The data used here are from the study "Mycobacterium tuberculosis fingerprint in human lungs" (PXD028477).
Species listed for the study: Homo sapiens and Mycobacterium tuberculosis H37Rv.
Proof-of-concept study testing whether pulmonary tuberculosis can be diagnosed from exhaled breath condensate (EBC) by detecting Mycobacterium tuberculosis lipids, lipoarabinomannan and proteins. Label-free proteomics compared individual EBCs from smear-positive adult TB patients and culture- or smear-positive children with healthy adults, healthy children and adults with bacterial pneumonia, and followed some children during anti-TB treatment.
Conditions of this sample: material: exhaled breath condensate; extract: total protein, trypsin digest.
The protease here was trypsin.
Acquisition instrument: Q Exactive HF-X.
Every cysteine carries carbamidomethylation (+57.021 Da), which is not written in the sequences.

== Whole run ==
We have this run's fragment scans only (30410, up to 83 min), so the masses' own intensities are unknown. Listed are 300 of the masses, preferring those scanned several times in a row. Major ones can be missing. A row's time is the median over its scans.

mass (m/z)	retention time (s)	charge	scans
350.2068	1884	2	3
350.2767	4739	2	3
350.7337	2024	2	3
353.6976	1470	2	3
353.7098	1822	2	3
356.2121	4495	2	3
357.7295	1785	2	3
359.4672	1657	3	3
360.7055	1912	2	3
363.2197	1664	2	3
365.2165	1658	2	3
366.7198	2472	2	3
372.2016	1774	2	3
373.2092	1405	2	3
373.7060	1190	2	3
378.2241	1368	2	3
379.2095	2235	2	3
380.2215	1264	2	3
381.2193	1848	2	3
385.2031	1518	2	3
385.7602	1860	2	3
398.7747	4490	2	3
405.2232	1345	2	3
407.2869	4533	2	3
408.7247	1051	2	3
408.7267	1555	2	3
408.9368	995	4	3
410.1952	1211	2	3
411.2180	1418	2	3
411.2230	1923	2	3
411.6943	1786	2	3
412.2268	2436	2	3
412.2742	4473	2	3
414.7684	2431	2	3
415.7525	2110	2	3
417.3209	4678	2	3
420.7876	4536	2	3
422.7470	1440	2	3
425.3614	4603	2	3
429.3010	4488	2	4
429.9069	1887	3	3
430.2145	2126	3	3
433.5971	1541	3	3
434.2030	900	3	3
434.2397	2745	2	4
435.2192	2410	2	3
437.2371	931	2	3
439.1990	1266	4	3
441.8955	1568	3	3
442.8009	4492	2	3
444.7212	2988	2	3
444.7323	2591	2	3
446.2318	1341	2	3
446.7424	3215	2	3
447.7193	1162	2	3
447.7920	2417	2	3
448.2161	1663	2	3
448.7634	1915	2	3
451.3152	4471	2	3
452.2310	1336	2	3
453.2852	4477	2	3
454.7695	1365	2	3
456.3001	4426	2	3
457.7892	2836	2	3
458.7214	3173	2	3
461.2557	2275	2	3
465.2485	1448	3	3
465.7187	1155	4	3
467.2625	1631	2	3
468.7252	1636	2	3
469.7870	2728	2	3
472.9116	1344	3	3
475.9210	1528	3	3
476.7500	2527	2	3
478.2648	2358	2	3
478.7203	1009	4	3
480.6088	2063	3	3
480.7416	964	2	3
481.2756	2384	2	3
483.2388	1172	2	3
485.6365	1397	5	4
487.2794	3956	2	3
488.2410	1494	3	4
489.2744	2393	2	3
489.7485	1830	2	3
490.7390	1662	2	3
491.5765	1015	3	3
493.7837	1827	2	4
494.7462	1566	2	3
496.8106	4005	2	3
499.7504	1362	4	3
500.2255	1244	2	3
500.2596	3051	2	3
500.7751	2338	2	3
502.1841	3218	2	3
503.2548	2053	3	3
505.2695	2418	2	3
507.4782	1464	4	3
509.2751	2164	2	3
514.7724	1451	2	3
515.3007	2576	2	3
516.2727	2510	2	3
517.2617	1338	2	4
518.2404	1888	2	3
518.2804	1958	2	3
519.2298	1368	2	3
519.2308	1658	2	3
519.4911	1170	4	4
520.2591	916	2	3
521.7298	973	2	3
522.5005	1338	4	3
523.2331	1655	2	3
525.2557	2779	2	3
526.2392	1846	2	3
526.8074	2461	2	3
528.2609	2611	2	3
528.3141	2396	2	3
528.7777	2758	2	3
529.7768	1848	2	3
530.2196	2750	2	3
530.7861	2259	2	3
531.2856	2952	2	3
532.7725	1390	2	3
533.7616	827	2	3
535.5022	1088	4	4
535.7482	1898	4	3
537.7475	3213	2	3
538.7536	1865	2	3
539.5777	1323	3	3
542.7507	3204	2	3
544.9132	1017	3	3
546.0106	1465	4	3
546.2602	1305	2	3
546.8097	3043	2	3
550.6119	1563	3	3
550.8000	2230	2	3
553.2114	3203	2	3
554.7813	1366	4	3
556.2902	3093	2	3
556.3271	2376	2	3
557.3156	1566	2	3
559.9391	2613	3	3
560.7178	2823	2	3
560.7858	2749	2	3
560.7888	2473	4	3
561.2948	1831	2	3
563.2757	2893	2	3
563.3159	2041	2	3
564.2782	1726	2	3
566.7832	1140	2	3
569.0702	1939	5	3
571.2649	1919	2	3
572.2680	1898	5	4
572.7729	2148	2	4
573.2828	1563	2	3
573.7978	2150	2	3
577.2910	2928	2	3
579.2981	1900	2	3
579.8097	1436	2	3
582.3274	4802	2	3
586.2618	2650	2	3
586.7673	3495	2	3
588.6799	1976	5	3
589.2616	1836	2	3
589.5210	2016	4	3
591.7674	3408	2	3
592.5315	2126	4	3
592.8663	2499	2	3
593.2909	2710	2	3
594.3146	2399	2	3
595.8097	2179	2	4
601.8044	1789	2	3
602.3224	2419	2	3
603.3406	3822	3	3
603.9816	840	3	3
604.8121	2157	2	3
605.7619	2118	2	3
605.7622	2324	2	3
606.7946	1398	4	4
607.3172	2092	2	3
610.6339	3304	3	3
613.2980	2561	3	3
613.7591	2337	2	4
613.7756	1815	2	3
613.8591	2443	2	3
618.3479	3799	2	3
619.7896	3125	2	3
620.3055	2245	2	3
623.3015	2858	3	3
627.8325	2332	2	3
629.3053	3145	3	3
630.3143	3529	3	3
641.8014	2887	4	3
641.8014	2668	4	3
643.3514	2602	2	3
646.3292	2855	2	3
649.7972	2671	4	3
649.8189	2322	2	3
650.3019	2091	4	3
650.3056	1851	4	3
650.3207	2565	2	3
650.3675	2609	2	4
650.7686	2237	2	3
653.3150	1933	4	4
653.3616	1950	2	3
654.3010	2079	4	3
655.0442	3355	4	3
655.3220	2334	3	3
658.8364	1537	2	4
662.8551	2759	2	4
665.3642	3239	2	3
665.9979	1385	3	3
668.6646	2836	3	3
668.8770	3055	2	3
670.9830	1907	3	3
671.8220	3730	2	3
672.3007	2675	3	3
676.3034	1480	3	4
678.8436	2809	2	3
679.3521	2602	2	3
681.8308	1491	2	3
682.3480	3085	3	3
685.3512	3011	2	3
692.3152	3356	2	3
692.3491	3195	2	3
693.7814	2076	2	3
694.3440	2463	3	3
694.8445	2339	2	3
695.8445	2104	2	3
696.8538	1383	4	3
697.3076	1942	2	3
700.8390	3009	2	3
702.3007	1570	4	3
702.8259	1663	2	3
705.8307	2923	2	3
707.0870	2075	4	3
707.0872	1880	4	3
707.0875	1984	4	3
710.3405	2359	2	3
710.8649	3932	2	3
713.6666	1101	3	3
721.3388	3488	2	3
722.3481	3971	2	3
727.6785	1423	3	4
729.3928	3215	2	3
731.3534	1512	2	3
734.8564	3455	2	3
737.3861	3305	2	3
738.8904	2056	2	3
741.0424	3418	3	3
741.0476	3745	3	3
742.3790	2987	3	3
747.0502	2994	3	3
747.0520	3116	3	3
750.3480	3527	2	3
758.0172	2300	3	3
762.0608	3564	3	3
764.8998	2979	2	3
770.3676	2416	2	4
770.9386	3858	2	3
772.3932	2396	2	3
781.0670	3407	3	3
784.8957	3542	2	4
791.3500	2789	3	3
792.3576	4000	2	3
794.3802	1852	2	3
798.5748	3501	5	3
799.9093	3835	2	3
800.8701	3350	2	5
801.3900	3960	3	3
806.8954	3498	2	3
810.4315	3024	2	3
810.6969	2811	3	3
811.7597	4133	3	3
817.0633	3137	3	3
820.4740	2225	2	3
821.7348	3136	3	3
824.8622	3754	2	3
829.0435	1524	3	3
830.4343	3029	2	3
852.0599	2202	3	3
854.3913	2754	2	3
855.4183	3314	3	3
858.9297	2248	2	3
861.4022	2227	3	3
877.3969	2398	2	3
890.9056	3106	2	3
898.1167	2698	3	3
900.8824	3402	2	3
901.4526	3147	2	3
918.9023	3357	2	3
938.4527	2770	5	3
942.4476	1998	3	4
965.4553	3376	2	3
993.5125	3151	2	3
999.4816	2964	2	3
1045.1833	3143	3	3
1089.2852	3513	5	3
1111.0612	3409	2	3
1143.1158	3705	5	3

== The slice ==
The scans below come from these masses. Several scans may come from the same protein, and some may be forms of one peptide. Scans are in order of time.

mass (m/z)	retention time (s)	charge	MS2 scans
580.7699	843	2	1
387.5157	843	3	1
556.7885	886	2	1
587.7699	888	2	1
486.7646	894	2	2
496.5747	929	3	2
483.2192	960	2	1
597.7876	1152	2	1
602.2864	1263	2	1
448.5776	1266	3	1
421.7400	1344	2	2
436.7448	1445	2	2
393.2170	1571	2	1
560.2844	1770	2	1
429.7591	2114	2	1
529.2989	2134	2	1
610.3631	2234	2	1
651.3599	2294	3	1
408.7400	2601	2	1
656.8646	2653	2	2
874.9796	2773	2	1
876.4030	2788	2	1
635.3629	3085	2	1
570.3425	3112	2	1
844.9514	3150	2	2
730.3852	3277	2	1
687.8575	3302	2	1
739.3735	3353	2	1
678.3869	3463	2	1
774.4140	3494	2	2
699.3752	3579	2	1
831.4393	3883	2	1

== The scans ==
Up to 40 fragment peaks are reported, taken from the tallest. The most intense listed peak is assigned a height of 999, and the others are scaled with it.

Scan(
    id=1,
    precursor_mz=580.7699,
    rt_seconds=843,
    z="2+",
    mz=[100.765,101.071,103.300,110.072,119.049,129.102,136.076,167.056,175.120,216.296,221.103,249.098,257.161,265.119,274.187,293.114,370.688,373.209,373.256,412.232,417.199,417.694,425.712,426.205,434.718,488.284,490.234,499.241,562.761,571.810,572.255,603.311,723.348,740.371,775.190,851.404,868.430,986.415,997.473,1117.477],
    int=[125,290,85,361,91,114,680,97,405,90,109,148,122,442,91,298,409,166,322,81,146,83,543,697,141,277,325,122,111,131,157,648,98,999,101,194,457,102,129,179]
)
Hits:
1. YEQHDDVVR 0.99
Protein: Uncharacterized protein Rv2001 (Rv2001, P9WLN5)
Peak annotations: 101.071 immonium Q, 110.072 immonium H, 136.076 immonium Y, 175.120 y1+, 257.161 y2-NH3+, 265.119 a2+, 274.187 y2+, 293.114 b2+, 370.688 y6++, 373.256 y3+, 425.712 y7-H2O++, 426.205 y7-NH3++, 434.718 y7++, 488.284 y4+, 490.234 y8-H2O++, 499.241 y8++, 572.255 precursor-NH3++, 603.311 y5+, 723.348 y6-NH3+, 740.371 y6+, 851.404 y7-NH3+, 868.430 y7+, 986.415 b8+, 997.473 y8+

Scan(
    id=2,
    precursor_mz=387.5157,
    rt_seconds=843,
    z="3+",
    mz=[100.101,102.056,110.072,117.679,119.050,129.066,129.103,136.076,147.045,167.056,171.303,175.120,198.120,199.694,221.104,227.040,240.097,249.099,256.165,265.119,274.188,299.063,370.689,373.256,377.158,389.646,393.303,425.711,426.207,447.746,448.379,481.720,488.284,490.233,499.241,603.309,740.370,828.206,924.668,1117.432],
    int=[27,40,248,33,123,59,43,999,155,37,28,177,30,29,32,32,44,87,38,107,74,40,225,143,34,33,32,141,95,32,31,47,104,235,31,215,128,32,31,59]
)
The same neutral mass as scan 1, at another charge and at about the same time. Shared peaks include that scan's y1+, y2+, y3+, y4+, y5+, y6+, y6++ and y8++.
Hits:
1. YEQHDDVVR 0.99
Protein: Uncharacterized protein Rv2001 (Rv2001, P9WLN5)
Peak annotations: 102.056 immonium E, 110.072 immonium H, 136.076 immonium Y, 175.120 y1+, 265.119 a2+, 274.188 y2+, 370.689 y6++, 373.256 y3+, 425.711 y7-H2O++, 426.207 y7-NH3++, 488.284 y4+, 490.233 y8-H2O++, 499.241 y8++, 603.309 y5+, 740.370 y6+

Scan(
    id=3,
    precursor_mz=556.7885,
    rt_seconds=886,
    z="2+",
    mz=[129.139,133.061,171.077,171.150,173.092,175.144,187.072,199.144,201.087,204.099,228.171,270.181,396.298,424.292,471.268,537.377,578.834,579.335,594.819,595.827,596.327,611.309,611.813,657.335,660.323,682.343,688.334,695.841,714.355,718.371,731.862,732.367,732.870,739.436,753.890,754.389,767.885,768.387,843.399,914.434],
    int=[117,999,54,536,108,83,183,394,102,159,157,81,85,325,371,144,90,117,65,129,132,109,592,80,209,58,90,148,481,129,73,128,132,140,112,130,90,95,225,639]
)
Hits:
1. VVAEGGEPAAGR 0.90
Protein: DNA-directed RNA polymerase subunit beta' (rpoC, P9WGY7)
Peak annotations: 171.150 a2+, 199.144 b2+, 270.181 b3+, 471.268 y5+, 657.335 y7+, 714.355 y8+, 843.399 y9+, 914.434 y10+

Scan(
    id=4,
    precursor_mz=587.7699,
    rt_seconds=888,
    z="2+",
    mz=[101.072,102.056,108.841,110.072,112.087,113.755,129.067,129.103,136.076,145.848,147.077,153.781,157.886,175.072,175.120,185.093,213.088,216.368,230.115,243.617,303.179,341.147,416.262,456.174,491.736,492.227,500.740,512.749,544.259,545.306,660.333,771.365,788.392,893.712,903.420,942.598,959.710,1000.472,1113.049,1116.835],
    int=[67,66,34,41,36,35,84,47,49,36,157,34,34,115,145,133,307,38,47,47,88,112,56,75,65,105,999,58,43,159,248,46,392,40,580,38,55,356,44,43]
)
Hits:
1. SSPDQDEIQR 0.99
Protein: Possible secreted protein (Rv0394c, P95202)
Peak annotations: 101.072 immonium Q, 102.056 immonium E, 112.087 immonium R-NH3, 147.077 a2+, 175.072 b2+, 175.120 y1+, 185.093 int. SP, 213.088 int. PD, 303.179 y2+, 341.147 int. PDQ, 416.262 y3+, 456.174 int. PDQD, 491.736 y8-H2O++, 492.227 y8-NH3++, 500.740 y8++, 544.259 y9++, 545.306 y4+, 660.333 y5+, 771.365 y6-NH3+, 788.392 y6+, 903.420 y7+, 1000.472 y8+

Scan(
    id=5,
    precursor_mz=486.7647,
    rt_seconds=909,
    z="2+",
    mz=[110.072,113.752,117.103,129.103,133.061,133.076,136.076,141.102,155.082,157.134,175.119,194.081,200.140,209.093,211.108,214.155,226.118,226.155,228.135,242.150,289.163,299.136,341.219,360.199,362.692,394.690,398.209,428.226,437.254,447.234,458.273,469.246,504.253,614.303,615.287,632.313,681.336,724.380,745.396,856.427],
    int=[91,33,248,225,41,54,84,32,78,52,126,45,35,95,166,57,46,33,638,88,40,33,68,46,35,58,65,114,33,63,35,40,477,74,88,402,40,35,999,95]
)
Hits:
1. VQLQGSAGGR 0.99
Protein: Uncharacterized protein Rv2001 (Rv2001, P9WLN5)
Peak annotations: 175.119 y1+, 200.140 a2+, 211.108 b2-NH3+, 214.155 int. QL-CO, 228.135 b2+, 242.150 int. QL, 289.163 y3+, 341.219 b3+, 360.199 y4+, 428.226 y9-H2O++, 447.234 y5+, 504.253 y6+, 614.303 y7-H2O+, 615.287 y7-NH3+, 632.313 y7+, 745.396 y8+, 856.427 y9-NH3+

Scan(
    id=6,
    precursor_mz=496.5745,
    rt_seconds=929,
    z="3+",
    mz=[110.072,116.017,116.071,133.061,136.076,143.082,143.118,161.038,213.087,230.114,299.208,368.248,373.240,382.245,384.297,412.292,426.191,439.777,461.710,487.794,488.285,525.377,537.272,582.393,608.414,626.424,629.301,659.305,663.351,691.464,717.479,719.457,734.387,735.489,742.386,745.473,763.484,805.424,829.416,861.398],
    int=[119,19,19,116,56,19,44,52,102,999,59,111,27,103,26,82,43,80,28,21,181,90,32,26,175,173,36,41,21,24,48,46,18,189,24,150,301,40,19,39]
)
Hits:
1. AVEDQRDGELEAR 0.90
Protein: DNA-directed RNA polymerase subunit beta' (rpoC, P9WGY7)
Peak annotations: 143.118 a2+, 488.285 y4+, 537.272 y9++, 659.305 y11++

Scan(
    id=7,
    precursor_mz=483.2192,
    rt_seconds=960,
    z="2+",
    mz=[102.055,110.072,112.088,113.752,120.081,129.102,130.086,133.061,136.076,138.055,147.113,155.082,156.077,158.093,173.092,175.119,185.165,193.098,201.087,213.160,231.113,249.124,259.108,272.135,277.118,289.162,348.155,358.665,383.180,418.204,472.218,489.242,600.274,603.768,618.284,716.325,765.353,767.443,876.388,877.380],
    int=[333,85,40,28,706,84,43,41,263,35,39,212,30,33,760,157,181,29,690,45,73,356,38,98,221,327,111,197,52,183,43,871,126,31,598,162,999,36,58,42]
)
Hits:
1. AEFEAENR 0.99
Protein: DNA-directed RNA polymerase subunit beta' (rpoC, P9WGY7)
Peak annotations: 102.055 immonium E, 112.088 immonium R-NH3, 120.081 immonium F, 158.093 y1-NH3+, 173.092 a2+, 175.119 y1+, 201.087 b2+, 249.124 int. EF-CO, 259.108 int. EF-H2O, 272.135 y2-NH3+, 277.118 int. EF, 289.162 y2+, 348.155 b3+, 383.180 y6++, 418.204 y3+, 472.218 y4-NH3+, 489.242 y4+, 600.274 y5-H2O+, 618.284 y5+, 765.353 y6+, 876.388 y7-H2O+

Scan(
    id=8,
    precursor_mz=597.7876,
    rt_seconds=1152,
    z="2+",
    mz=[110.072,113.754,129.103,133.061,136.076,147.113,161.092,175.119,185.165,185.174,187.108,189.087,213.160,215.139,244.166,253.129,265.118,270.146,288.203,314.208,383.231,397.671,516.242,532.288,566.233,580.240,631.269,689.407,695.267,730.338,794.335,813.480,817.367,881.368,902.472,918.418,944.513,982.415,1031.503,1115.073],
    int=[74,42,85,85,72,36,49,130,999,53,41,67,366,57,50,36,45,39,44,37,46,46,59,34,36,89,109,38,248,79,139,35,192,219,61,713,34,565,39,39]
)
Hits:
1. VITSVDEEM(+15.99)R 0.99
Protein: DNA-directed RNA polymerase subunit beta' (rpoC, P9WGY7)
Peak annotations: 161.092 int. TS-CO, 175.119 y1+, 185.165 a2+, 187.108 int. SV, 189.087 int. TS, 213.160 b2+, 215.139 int. IT, 314.208 b3+, 383.231 b4-H2O+, 397.671 y6++, 516.242 y4-CH4SO+, 580.240 y4+, 631.269 y5-CH4SO+, 695.267 y5+, 730.338 y6-CH4SO+, 794.335 y6+, 817.367 y7-CH4SO+, 881.368 y7+, 918.418 y8-CH4SO+, 982.415 y8+, 1031.503 y9-CH4SO+

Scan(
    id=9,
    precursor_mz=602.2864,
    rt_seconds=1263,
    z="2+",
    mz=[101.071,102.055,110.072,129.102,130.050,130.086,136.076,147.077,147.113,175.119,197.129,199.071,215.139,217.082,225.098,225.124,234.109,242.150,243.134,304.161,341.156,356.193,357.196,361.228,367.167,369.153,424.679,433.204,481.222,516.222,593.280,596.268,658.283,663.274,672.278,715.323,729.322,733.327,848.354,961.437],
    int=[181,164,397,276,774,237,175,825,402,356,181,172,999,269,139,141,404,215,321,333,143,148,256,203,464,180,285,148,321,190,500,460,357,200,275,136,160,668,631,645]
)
Hits:
1. EILDHYEER 0.99
Protein: DNA-directed RNA polymerase subunit beta' (rpoC, P9WGY7)
Peak annotations: 102.055 a1+, 110.072 immonium H, 136.076 immonium Y, 175.119 y1+, 215.139 a2+, 225.124 b2-H2O+, 243.134 b2+, 304.161 y2+, 367.167 y5++, 424.679 y6++, 433.204 y3+, 481.222 y7++, 593.280 precursor-H2O++, 596.268 y4+, 715.323 y5-H2O+, 733.327 y5+, 848.354 y6+, 961.437 y7+

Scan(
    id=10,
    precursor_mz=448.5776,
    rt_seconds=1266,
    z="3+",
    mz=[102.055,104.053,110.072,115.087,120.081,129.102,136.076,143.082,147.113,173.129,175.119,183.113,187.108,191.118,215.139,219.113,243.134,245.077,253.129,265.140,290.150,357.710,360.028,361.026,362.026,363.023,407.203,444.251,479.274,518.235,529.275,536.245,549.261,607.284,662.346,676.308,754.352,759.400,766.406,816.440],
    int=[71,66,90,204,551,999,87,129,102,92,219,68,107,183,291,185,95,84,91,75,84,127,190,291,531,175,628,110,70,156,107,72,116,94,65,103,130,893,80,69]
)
Hits:
1. LEDVKPLSSAER 0.99
Protein: Heat-inducible transcription repressor HrcA (hrcA, P9WMK3)
Peak annotations: 102.055 immonium E, 175.119 y1+, 215.139 a2+, 243.134 b2+, 444.251 y8++, 549.261 y5+, 662.346 y6+, 759.400 y7+

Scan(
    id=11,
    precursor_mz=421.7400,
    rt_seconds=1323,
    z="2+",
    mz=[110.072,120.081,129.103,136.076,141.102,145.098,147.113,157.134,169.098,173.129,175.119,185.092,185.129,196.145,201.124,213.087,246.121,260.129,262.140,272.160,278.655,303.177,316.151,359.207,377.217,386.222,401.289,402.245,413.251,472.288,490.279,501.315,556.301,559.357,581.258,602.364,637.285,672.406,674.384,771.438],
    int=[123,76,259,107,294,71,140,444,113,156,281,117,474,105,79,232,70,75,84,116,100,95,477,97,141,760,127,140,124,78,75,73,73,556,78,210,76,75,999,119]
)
Hits:
1. APDGTLIR 0.99
Protein: DNA-directed RNA polymerase subunit beta' (rpoC, P9WGY7)
Peak annotations: 141.102 a2+, 169.098 b2+, 175.119 y1+, 185.092 int. PD-CO, 213.087 int. PD, 272.160 int. GTL, 377.217 y7-H2O++, 386.222 y7++, 401.289 y3+, 559.357 y5+, 674.384 y6+, 771.438 y7+

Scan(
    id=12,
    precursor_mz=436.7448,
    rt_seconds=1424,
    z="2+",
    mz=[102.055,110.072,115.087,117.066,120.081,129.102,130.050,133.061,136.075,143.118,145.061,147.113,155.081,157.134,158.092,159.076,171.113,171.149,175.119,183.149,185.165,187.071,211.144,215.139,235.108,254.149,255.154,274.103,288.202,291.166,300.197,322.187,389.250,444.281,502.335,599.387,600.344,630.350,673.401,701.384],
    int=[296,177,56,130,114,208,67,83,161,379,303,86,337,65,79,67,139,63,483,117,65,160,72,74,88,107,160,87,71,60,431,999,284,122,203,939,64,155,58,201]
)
Hits:
1. SGEPLTIR 0.99
Protein: Uncharacterized protein Rv2001 (Rv2001, P9WLN5)
Peak annotations: 102.055 immonium E, 117.066 a2+, 145.061 b2+, 158.092 y1-NH3+, 175.119 y1+, 274.103 b3+, 288.202 y2+, 300.197 y5++, 389.250 y3+, 502.335 y4+, 599.387 y5+

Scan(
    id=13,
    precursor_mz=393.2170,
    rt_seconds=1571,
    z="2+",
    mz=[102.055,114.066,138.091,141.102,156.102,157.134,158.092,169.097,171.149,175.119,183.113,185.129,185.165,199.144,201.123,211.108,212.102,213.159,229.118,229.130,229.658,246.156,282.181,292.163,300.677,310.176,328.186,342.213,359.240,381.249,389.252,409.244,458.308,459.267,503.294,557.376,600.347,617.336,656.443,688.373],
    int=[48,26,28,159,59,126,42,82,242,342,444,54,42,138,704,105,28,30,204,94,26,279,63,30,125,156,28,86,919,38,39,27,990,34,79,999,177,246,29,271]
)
Hits:
1. PAGTGINR 0.95
Protein: DNA-directed RNA polymerase subunit beta' (rpoC, P9WGY7)
Peak annotations: 141.102 a2+, 158.092 y1-NH3+, 169.097 b2+, 175.119 y1+, 459.267 y4+, 617.336 y6+, 688.373 y7+

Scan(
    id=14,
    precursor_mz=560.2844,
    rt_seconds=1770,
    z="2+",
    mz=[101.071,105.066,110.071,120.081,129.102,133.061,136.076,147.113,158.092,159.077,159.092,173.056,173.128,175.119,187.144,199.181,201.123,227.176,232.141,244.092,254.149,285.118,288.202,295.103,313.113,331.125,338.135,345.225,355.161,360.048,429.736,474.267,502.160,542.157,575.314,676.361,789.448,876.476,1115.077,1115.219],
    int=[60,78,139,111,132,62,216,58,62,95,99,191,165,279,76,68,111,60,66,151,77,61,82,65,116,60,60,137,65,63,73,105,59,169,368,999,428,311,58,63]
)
Hits:
1. GDASLTTELGR 0.99
Protein: 3 beta-hydroxysteroid dehydrogenase/Delta 5-->4-isomerase (Rv1106c, P9WQP7)
Peak annotations: 158.092 y1-NH3+, 159.077 int. AS, 173.056 b2+, 173.128 int. SL-CO, 175.119 y1+, 201.123 int. SL, 232.141 y2+, 244.092 b3+, 313.113 b4-H2O+, 331.125 b4+, 345.225 y3+, 429.736 y8-H2O++, 474.267 y4+, 575.314 y5+, 676.361 y6+, 789.448 y7+, 876.476 y8+

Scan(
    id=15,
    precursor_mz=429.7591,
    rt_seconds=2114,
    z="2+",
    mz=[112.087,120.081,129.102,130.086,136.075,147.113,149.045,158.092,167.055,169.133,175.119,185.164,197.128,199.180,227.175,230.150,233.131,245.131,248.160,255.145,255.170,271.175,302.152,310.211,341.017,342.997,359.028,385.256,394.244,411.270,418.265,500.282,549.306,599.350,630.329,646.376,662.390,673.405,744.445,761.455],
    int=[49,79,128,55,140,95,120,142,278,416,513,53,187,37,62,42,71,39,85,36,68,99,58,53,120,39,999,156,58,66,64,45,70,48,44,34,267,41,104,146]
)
Hits:
1. PVLMGITK 0.99
Protein: DNA-directed RNA polymerase subunit beta' (rpoC, P9WGY7)
Peak annotations: 129.102 y1-H2O+, 130.086 y1-NH3+, 147.113 y1+, 169.133 a2+, 197.128 b2+, 230.150 y2-H2O+, 248.160 y2+, 302.152 int. LMG, 310.211 b3+, 418.265 y4+, 549.306 y5+, 662.390 y6+, 761.455 y7+

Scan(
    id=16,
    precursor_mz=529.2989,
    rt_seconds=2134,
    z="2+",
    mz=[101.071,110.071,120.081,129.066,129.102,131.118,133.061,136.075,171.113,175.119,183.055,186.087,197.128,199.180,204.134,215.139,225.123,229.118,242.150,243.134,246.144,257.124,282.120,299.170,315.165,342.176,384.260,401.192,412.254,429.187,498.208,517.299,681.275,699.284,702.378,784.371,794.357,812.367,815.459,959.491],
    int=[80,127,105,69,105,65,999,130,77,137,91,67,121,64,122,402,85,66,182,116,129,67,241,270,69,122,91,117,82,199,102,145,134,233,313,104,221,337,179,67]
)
Hits:
1. EILGQALEGK 0.90
Protein: Heat-inducible transcription repressor HrcA (hrcA, P9WMK3)
Peak annotations: 101.071 immonium Q, 129.102 y1-H2O+, 204.134 y2+, 215.139 a2+, 225.123 b2-H2O+, 243.134 b2+, 257.124 int. GQA, 299.170 int. LGQ, 315.165 y3-H2O+, 412.254 int. ILGQ, 517.299 y5+, 702.378 y7+, 815.459 y8+

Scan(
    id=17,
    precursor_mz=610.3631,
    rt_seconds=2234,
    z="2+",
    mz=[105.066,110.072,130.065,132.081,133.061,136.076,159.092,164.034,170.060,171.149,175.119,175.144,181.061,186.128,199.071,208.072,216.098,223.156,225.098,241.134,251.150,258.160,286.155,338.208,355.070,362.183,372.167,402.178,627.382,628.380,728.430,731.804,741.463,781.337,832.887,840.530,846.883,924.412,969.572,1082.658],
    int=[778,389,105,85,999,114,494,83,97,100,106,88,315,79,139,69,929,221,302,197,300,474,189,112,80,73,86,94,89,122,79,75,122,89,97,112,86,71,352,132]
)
Hits:
1. HLEVIALTPAR 0.99
Protein: Heat-inducible transcription repressor HrcA (hrcA, P9WMK3)
Peak annotations: 110.072 immonium H, 175.119 y1+, 223.156 a2+, 251.150 b2+, 362.183 b3-H2O+, 628.380 y6+, 741.463 y7+, 840.530 y8+, 969.572 y9+, 1082.658 y10+

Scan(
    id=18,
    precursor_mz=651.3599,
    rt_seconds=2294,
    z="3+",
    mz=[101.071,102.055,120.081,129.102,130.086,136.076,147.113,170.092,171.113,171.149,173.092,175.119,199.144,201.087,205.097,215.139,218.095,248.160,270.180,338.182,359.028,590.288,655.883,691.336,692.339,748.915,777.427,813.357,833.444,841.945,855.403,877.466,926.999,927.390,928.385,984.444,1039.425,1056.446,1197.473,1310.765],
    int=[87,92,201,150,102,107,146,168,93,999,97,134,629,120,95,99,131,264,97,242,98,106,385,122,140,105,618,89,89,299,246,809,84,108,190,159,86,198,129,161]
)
Compared with scan 3, this peptide measures about 839.50 Da heavier. The peaks in common include scan 3's b2+ and b3+. Shifted by that mass: scan 3's y5+ to 1310.765 (y13+ here).
Hits:
1. VVAEGGEPAAGRPVLMGITK 0.90
Protein: DNA-directed RNA polymerase subunit beta' (rpoC, P9WGY7)
Peak annotations: 102.055 immonium E, 129.102 y1-H2O+, 130.086 y1-NH3+, 147.113 y1+, 171.113 int. VA, 171.149 a2+, 173.092 int. AE-CO, 199.144 b2+, 201.087 int. AE, 215.139 int. IT, 248.160 y2+, 270.180 b3+, 655.883 y13++, 748.915 y15++, 777.427 y16++, 841.945 y17++, 877.466 y18++, 926.999 y19++, 1310.765 y13+

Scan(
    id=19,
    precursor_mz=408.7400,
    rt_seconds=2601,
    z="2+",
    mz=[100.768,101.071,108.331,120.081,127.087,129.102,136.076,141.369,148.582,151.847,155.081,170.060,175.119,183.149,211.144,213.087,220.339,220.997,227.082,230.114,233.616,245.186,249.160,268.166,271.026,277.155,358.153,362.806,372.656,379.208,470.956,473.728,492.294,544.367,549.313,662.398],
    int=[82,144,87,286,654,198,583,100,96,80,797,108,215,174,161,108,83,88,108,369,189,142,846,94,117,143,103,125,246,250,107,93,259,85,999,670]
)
Hits:
1. GPLGLGFR 0.50
2. GPIGLGFR 0.50
The I/L forms fit the peaks equally well.
Protein: Phospholipase C A (plcA, P9WIB5) (or a close relative)
Peak annotations under the best match: 120.081 immonium F, 127.087 a2+, 155.081 b2+, 175.119 y1+, 183.149 int. PL-CO, 211.144 int. PL, 268.166 b3+, 379.208 y3+, 492.294 y4+, 549.313 y5+, 662.398 y6+

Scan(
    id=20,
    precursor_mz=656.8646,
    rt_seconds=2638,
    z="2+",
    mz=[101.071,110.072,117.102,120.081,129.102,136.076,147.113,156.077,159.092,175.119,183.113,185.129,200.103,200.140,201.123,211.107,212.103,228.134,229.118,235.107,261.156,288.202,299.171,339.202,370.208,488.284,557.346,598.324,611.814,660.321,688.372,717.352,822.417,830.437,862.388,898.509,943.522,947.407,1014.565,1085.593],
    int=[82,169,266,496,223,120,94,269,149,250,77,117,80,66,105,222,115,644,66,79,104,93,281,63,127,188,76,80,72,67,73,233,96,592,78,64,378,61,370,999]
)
Hits:
1. VQAAIINDLAER 0.99
Protein: DNA-directed RNA polymerase subunit beta' (rpoC, P9WGY7)
Peak annotations: 101.071 immonium Q, 175.119 y1+, 185.129 int. AI, 200.103 int. QA, 200.140 a2+, 201.123 int. DL-CO, 211.107 b2-NH3+, 228.134 b2+, 229.118 int. DL, 299.171 b3+, 370.208 b4+, 488.284 y4+, 598.324 y11-H2O++, 717.352 y6+, 830.437 y7+, 943.522 y8+, 1014.565 y9+, 1085.593 y10+

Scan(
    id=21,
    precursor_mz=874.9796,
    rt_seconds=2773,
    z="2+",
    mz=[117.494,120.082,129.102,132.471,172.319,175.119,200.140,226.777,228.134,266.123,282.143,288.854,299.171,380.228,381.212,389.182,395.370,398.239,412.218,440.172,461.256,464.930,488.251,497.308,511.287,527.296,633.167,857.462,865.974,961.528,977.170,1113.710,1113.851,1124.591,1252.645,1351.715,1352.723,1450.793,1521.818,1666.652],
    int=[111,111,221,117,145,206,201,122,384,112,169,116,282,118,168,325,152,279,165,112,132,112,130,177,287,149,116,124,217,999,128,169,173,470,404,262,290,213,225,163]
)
Hits:
1. QVAVVQYPTLSTSTVR 0.90
Protein: Heat-inducible transcription repressor HrcA (hrcA, P9WMK3)
Peak annotations: 175.119 y1+, 200.140 a2+, 228.134 b2+, 282.143 b3-NH3+, 299.171 b3+, 380.228 b4-H2O+, 381.212 b4-NH3+, 389.182 int. QYP, 398.239 b4+, 488.251 int. VQYP, 497.308 b5+, 865.974 precursor-H2O++, 961.528 y9+, 1124.591 y10+, 1252.645 y11+, 1351.715 y12+, 1352.723 y12+ isotope, 1450.793 y13+, 1521.818 y14+

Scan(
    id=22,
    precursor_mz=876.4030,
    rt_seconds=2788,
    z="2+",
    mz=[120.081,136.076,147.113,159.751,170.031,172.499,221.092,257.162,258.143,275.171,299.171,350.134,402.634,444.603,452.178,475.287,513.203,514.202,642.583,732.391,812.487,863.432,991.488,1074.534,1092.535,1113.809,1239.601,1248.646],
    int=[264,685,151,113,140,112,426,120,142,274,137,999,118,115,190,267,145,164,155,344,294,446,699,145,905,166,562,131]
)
Hits:
1. YGEYFTGAMGAESIQK 0.99
Protein: DNA-directed RNA polymerase subunit beta' (rpoC, P9WGY7)
Peak annotations: 120.081 immonium F, 136.076 immonium Y, 147.113 y1+, 221.092 b2+, 257.162 y2-H2O+, 258.143 y2-NH3+, 275.171 y2+, 350.134 b3+, 475.287 y4+, 513.203 b4+, 732.391 y7+, 863.432 y8+, 991.488 y10+, 1074.534 y11-H2O+, 1092.535 y11+, 1239.601 y12+

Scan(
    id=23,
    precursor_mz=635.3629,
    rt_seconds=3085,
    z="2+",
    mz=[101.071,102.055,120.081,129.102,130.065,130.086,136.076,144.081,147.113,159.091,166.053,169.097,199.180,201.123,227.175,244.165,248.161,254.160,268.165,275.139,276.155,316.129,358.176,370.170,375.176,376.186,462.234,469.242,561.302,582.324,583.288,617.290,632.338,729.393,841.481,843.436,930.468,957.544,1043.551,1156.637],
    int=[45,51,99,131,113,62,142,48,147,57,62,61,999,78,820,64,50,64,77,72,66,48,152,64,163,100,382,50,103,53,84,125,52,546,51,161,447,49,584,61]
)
Hits:
1. ILLSNPAVWEK 0.99
Protein: Phospholipase C A (plcA, P9WIB5) (or a close relative)
Peak annotations: 102.055 immonium E, 129.102 y1-H2O+, 130.086 y1-NH3+, 147.113 y1+, 159.091 immonium W, 169.097 int. PA, 199.180 a2+, 201.123 int. LS, 227.175 b2+, 268.165 int. PAV, 276.155 y2+, 316.129 int. WE, 370.170 int. SNPA, 462.234 y3+, 561.302 y4+, 583.288 int. PAVWE, 632.338 y5+, 729.393 y6+, 843.436 y7+, 930.468 y8+, 1043.551 y9+, 1156.637 y10+

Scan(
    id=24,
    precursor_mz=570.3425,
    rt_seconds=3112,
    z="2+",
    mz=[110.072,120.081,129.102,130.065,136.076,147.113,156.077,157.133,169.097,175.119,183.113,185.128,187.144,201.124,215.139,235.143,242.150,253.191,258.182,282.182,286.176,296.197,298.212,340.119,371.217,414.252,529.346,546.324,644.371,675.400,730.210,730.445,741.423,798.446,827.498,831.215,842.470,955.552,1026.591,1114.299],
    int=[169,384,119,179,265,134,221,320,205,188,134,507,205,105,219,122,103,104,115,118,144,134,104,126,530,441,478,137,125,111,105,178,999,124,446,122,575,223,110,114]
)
Hits:
1. LAITPDGLAIR 0.99
Protein: Uncharacterized protein Rv0010c (Rv0010c, P9WMA3)
Peak annotations: 157.133 a2+, 175.119 y1+, 185.128 b2+, 187.144 int. IT-CO, 215.139 int. IT, 242.150 int. GLA, 286.176 int. AIT, 298.212 b3+, 371.217 y7++, 529.346 y5+, 644.371 y6+, 741.423 y7+, 842.470 y8+, 955.552 y9+, 1026.591 y10+

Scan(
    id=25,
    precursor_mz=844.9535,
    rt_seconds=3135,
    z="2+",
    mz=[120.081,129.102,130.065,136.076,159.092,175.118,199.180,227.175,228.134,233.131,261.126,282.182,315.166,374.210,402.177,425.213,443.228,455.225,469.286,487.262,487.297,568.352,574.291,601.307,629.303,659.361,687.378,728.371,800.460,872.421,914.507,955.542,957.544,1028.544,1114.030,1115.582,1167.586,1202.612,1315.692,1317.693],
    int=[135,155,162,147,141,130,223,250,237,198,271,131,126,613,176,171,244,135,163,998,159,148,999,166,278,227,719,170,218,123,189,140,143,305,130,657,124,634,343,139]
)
Hits:
1. ILM(+15.99)LSSNNILSPASGR 0.99
Protein: DNA-directed RNA polymerase subunit beta' (rpoC, P9WGY7)
Peak annotations: 175.118 y1+, 199.180 a2+, 227.175 b2+, 228.134 int. NI, 233.131 int. LM(+15.99)-CO, 261.126 int. LM(+15.99), 374.210 b3+, 469.286 b4-H2O+, 487.262 y5+, 487.297 b4+, 574.291 y6+, 687.378 y7+, 800.460 y8+, 872.421 b8-NH3+, 914.507 y9+, 1028.544 y10+, 1115.582 y11+, 1202.612 y12+, 1315.692 y13+

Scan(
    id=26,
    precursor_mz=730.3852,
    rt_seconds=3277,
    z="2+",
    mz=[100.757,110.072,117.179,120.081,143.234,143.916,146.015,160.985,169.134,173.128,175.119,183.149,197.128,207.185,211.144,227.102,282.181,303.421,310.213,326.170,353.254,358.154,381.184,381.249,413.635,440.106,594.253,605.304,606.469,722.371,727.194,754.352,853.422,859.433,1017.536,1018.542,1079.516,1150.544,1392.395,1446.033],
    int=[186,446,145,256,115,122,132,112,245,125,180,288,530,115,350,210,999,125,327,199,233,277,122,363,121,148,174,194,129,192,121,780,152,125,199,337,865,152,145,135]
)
Hits:
1. VPLAPEVPGELHAM 0.90
Protein: ATPase BagB (bagB, I6Y498)
Peak annotations: 110.072 immonium H, 169.134 a2+, 183.149 int. PL-CO, 197.128 b2+, 211.144 int. PL, 227.102 int. PE, 282.181 int. PLA, 310.213 b3+, 326.170 int. PEV, 353.254 a4+, 358.154 y3+, 381.249 b4+, 605.304 int. PGELHA, 754.352 y7+, 853.422 y8+, 1079.516 y10+, 1150.544 y11+

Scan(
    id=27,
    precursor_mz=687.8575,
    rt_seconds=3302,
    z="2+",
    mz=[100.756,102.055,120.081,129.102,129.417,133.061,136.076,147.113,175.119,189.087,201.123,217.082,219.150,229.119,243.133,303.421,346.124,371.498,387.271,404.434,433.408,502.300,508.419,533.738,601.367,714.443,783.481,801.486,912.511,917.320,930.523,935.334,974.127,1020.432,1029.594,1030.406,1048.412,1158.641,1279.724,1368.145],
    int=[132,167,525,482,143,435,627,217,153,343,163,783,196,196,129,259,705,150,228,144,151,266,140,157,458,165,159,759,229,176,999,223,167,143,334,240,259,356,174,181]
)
Hits:
1. SEEVESIVDIVR 0.99
Protein: Bifunctional oligoribonuclease and PAP phosphatase NrnA (nrnA, P71615)
Peak annotations: 102.055 immonium E, 175.119 y1+, 189.087 a2+, 201.123 int. SI, 217.082 b2+, 229.119 int. EV, 346.124 b3+, 387.271 y3+, 502.300 y4+, 601.367 y5+, 714.443 y6+, 783.481 y7-H2O+, 801.486 y7+, 912.511 y8-H2O+, 930.523 y8+, 1029.594 y9+, 1158.641 y10+

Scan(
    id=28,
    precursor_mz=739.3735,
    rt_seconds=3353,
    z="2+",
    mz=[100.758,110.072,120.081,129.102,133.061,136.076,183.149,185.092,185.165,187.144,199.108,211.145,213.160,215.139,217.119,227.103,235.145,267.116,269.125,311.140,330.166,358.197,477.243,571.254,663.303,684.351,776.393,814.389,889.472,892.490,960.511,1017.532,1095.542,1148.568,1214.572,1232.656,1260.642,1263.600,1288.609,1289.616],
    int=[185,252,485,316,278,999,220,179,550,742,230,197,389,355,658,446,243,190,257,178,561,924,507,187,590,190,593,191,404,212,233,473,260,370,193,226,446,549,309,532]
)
Hits:
1. TLDMGAILADTSNR 0.90
Protein: ATPase BagB (bagB, I6Y498)
Peak annotations: 187.144 a2+, 215.139 b2+, 330.166 b3+, 477.243 y4+, 571.254 b6-H2O+, 663.303 y6+, 776.393 y7+, 889.472 y8+, 960.511 y9+, 1017.532 y10+, 1148.568 y11+, 1263.600 y12+

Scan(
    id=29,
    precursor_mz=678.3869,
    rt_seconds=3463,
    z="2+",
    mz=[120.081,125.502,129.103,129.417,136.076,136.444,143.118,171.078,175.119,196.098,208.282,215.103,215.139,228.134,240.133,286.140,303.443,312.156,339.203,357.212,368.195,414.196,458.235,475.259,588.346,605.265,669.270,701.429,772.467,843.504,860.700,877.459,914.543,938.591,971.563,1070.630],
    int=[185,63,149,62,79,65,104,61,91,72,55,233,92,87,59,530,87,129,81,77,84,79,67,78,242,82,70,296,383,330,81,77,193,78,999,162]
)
Hits:
1. VDAVGAAALLSAAAR 0.99
Protein: Bifunctional oligoribonuclease and PAP phosphatase NrnA (nrnA, P71615)
Peak annotations: 175.119 y1+, 215.103 b2+, 228.134 int. AVG, 286.140 b3+, 458.235 y5-NH3+, 475.259 y5+, 588.346 y6+, 701.429 y7+, 772.467 y8+, 843.504 y9+, 914.543 y10+, 971.563 y11+, 1070.630 y12+

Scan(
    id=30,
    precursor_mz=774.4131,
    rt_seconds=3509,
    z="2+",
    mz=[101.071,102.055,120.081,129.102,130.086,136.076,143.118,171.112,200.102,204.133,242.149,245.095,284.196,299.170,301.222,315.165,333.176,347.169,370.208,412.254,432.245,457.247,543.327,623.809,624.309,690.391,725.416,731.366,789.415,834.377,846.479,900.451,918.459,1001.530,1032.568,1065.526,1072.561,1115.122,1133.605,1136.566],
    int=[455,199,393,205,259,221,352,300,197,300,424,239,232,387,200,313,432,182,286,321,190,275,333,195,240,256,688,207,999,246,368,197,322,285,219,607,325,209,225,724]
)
Hits:
1. LGIQAFEPM(+15.99)LVEGK 0.99
Protein: DNA-directed RNA polymerase subunit beta' (rpoC, P9WGY7)
Peak annotations: 101.071 immonium Q, 102.055 immonium E, 120.081 immonium F, 129.102 y1-H2O+, 130.086 y1-NH3+, 143.118 a2+, 171.112 b2+, 200.102 int. QA, 204.133 y2+, 242.149 int. IQ, 245.095 int. PM(+15.99), 284.196 b3+, 299.170 int. GIQ, 315.165 y3-H2O+, 333.176 y3+, 347.169 int. QAF, 370.208 int. GIQA, 412.254 b4+, 432.245 y4+, 457.247 int. PM(+15.99)LV, 623.809 y11-H2O++, 624.309 y11-H2O++ isotope, 725.416 y7-CH4SO+, 789.415 y7+, 900.451 y8-H2O+, 918.459 y8+, 1001.530 y9-CH4SO+, 1065.526 y9+, 1072.561 y10-CH4SO+, 1136.566 y10+

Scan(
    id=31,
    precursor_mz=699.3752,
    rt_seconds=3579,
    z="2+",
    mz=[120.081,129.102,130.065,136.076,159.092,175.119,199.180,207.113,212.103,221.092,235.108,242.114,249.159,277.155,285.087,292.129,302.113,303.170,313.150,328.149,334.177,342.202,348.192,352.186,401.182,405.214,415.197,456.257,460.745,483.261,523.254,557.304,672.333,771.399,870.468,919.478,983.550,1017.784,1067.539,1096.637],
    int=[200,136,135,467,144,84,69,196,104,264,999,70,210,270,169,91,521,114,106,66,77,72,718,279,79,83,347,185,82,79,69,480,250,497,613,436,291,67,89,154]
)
Hits:
1. WDLIVVDTPPSR 0.99
Protein: ATPase BagB (bagB, I6Y498)
Peak annotations: 159.092 immonium W, 175.119 y1+, 302.113 b2+, 342.202 int. DLI, 415.197 b3+, 456.257 y4+, 557.304 y5+, 672.333 y6+, 771.399 y7+, 870.468 y8+, 983.550 y9+, 1096.637 y10+

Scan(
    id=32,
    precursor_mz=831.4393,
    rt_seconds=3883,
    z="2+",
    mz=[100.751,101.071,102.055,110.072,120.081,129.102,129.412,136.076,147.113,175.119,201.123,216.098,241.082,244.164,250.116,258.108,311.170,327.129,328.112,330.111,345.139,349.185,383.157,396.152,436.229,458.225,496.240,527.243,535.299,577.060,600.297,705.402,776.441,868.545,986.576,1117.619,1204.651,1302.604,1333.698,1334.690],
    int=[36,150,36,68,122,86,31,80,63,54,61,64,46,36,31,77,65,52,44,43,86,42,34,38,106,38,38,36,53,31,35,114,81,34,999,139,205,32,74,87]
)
Hits:
1. LSQESMPLAGLVFNR 0.99
Protein: ATPase BagB (bagB, I6Y498)
Peak annotations: 101.071 immonium Q, 102.055 immonium E, 120.081 immonium F, 175.119 y1+, 201.123 b2+, 216.098 int. SQ, 258.108 int. QE, 311.170 b3-H2O+, 327.129 int. SQE-H2O, 345.139 int. SQE, 436.229 y3+, 458.225 b4+, 527.243 b5-H2O+, 535.299 y4+, 705.402 y6+, 776.441 y7+, 986.576 y9+, 1117.619 y10+, 1204.651 y11+, 1333.698 y12+, 1334.690 y12+ isotope

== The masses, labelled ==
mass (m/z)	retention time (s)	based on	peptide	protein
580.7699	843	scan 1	YEQHDDVVR	Rv2001
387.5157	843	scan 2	YEQHDDVVR	Rv2001
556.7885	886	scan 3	VVAEGGEPAAGR	rpoC
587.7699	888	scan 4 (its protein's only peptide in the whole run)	SSPDQDEIQR	Possible secreted protein (P95202) (rests on one peptide)
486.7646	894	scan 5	VQLQGSAGGR	Rv2001
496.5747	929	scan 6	AVEDQRDGELEAR	rpoC
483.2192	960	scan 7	AEFEAENR	rpoC
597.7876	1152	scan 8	VITSVDEEM(+15.99)R	rpoC
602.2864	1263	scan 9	EILDHYEER	rpoC
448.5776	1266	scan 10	LEDVKPLSSAER	hrcA
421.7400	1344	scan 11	APDGTLIR	rpoC
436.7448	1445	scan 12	SGEPLTIR	Rv2001
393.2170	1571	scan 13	PAGTGINR	rpoC
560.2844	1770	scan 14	GDASLTTELGR	Rv1106c
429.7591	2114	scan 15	PVLMGITK	rpoC
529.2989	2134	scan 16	EILGQALEGK	hrcA
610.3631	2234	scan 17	HLEVIALTPAR	hrcA
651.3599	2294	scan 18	VVAEGGEPAAGRPVLMGITK	rpoC
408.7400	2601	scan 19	GPLGLGFR (I or L uncertain)	plcA (or a close relative)
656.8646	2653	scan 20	VQAAIINDLAER	rpoC
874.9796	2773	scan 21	QVAVVQYPTLSTSTVR	hrcA
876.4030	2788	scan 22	YGEYFTGAMGAESIQK	rpoC
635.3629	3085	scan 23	ILLSNPAVWEK	plcA (or a close relative)
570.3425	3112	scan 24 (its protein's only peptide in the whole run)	LAITPDGLAIR	Rv0010c (rests on one peptide)
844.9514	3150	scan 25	ILM(+15.99)LSSNNILSPASGR	rpoC
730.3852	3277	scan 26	VPLAPEVPGELHAM	bagB
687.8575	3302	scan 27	SEEVESIVDIVR	nrnA
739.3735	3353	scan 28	TLDMGAILADTSNR	bagB
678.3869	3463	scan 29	VDAVGAAALLSAAAR	nrnA
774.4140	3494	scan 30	LGIQAFEPM(+15.99)LVEGK	rpoC
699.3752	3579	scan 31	WDLIVVDTPPSR	bagB
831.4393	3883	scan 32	LSQESMPLAGLVFNR	bagB

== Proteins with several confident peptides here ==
- Scans 1, 2, 5 and 12: 3 peptides of Uncharacterized protein Rv2001 (Rv2001, P9WLN5). These scans cover residues 104-113 and 216-232 of its 250 residues.
- Scans 3, 6, 7, 8, 9, 11, 13, 15, 18, 20, 22, 25 and 30: 13 peptides of DNA-directed RNA polymerase subunit beta' (rpoC, P9WGY7). These scans cover residues 135-144, 161-173, 248-263, 507-520, 557-572, 692-703, 744-752, 905-912, 1184-1191, 1193-1212 and 1259-1266 of its 1316 residues.
- Scans 10, 16, 17 and 21: 4 peptides of Heat-inducible transcription repressor HrcA (hrcA, P9WMK3). These scans cover residues 80-91, 121-147 and 180-189 of its 343 residues.
- Scans 19 and 23: 2 peptides of Phospholipase C A (plcA, P9WIB5). These scans cover residues 331-341 and 388-395 of its 520 residues. Each could also come from a close relative.
- Scans 26, 28, 31 and 32: 4 peptides of ATPase BagB (bagB, I6Y498). These scans cover residues 7-20, 77-90, 148-159 and 270-284 of its 386 residues.
- Scans 27 and 29: 2 peptides of Bifunctional oligoribonuclease and PAP phosphatase NrnA (nrnA, P71615). These scans cover residues 21-35 and 259-270 of its 336 residues.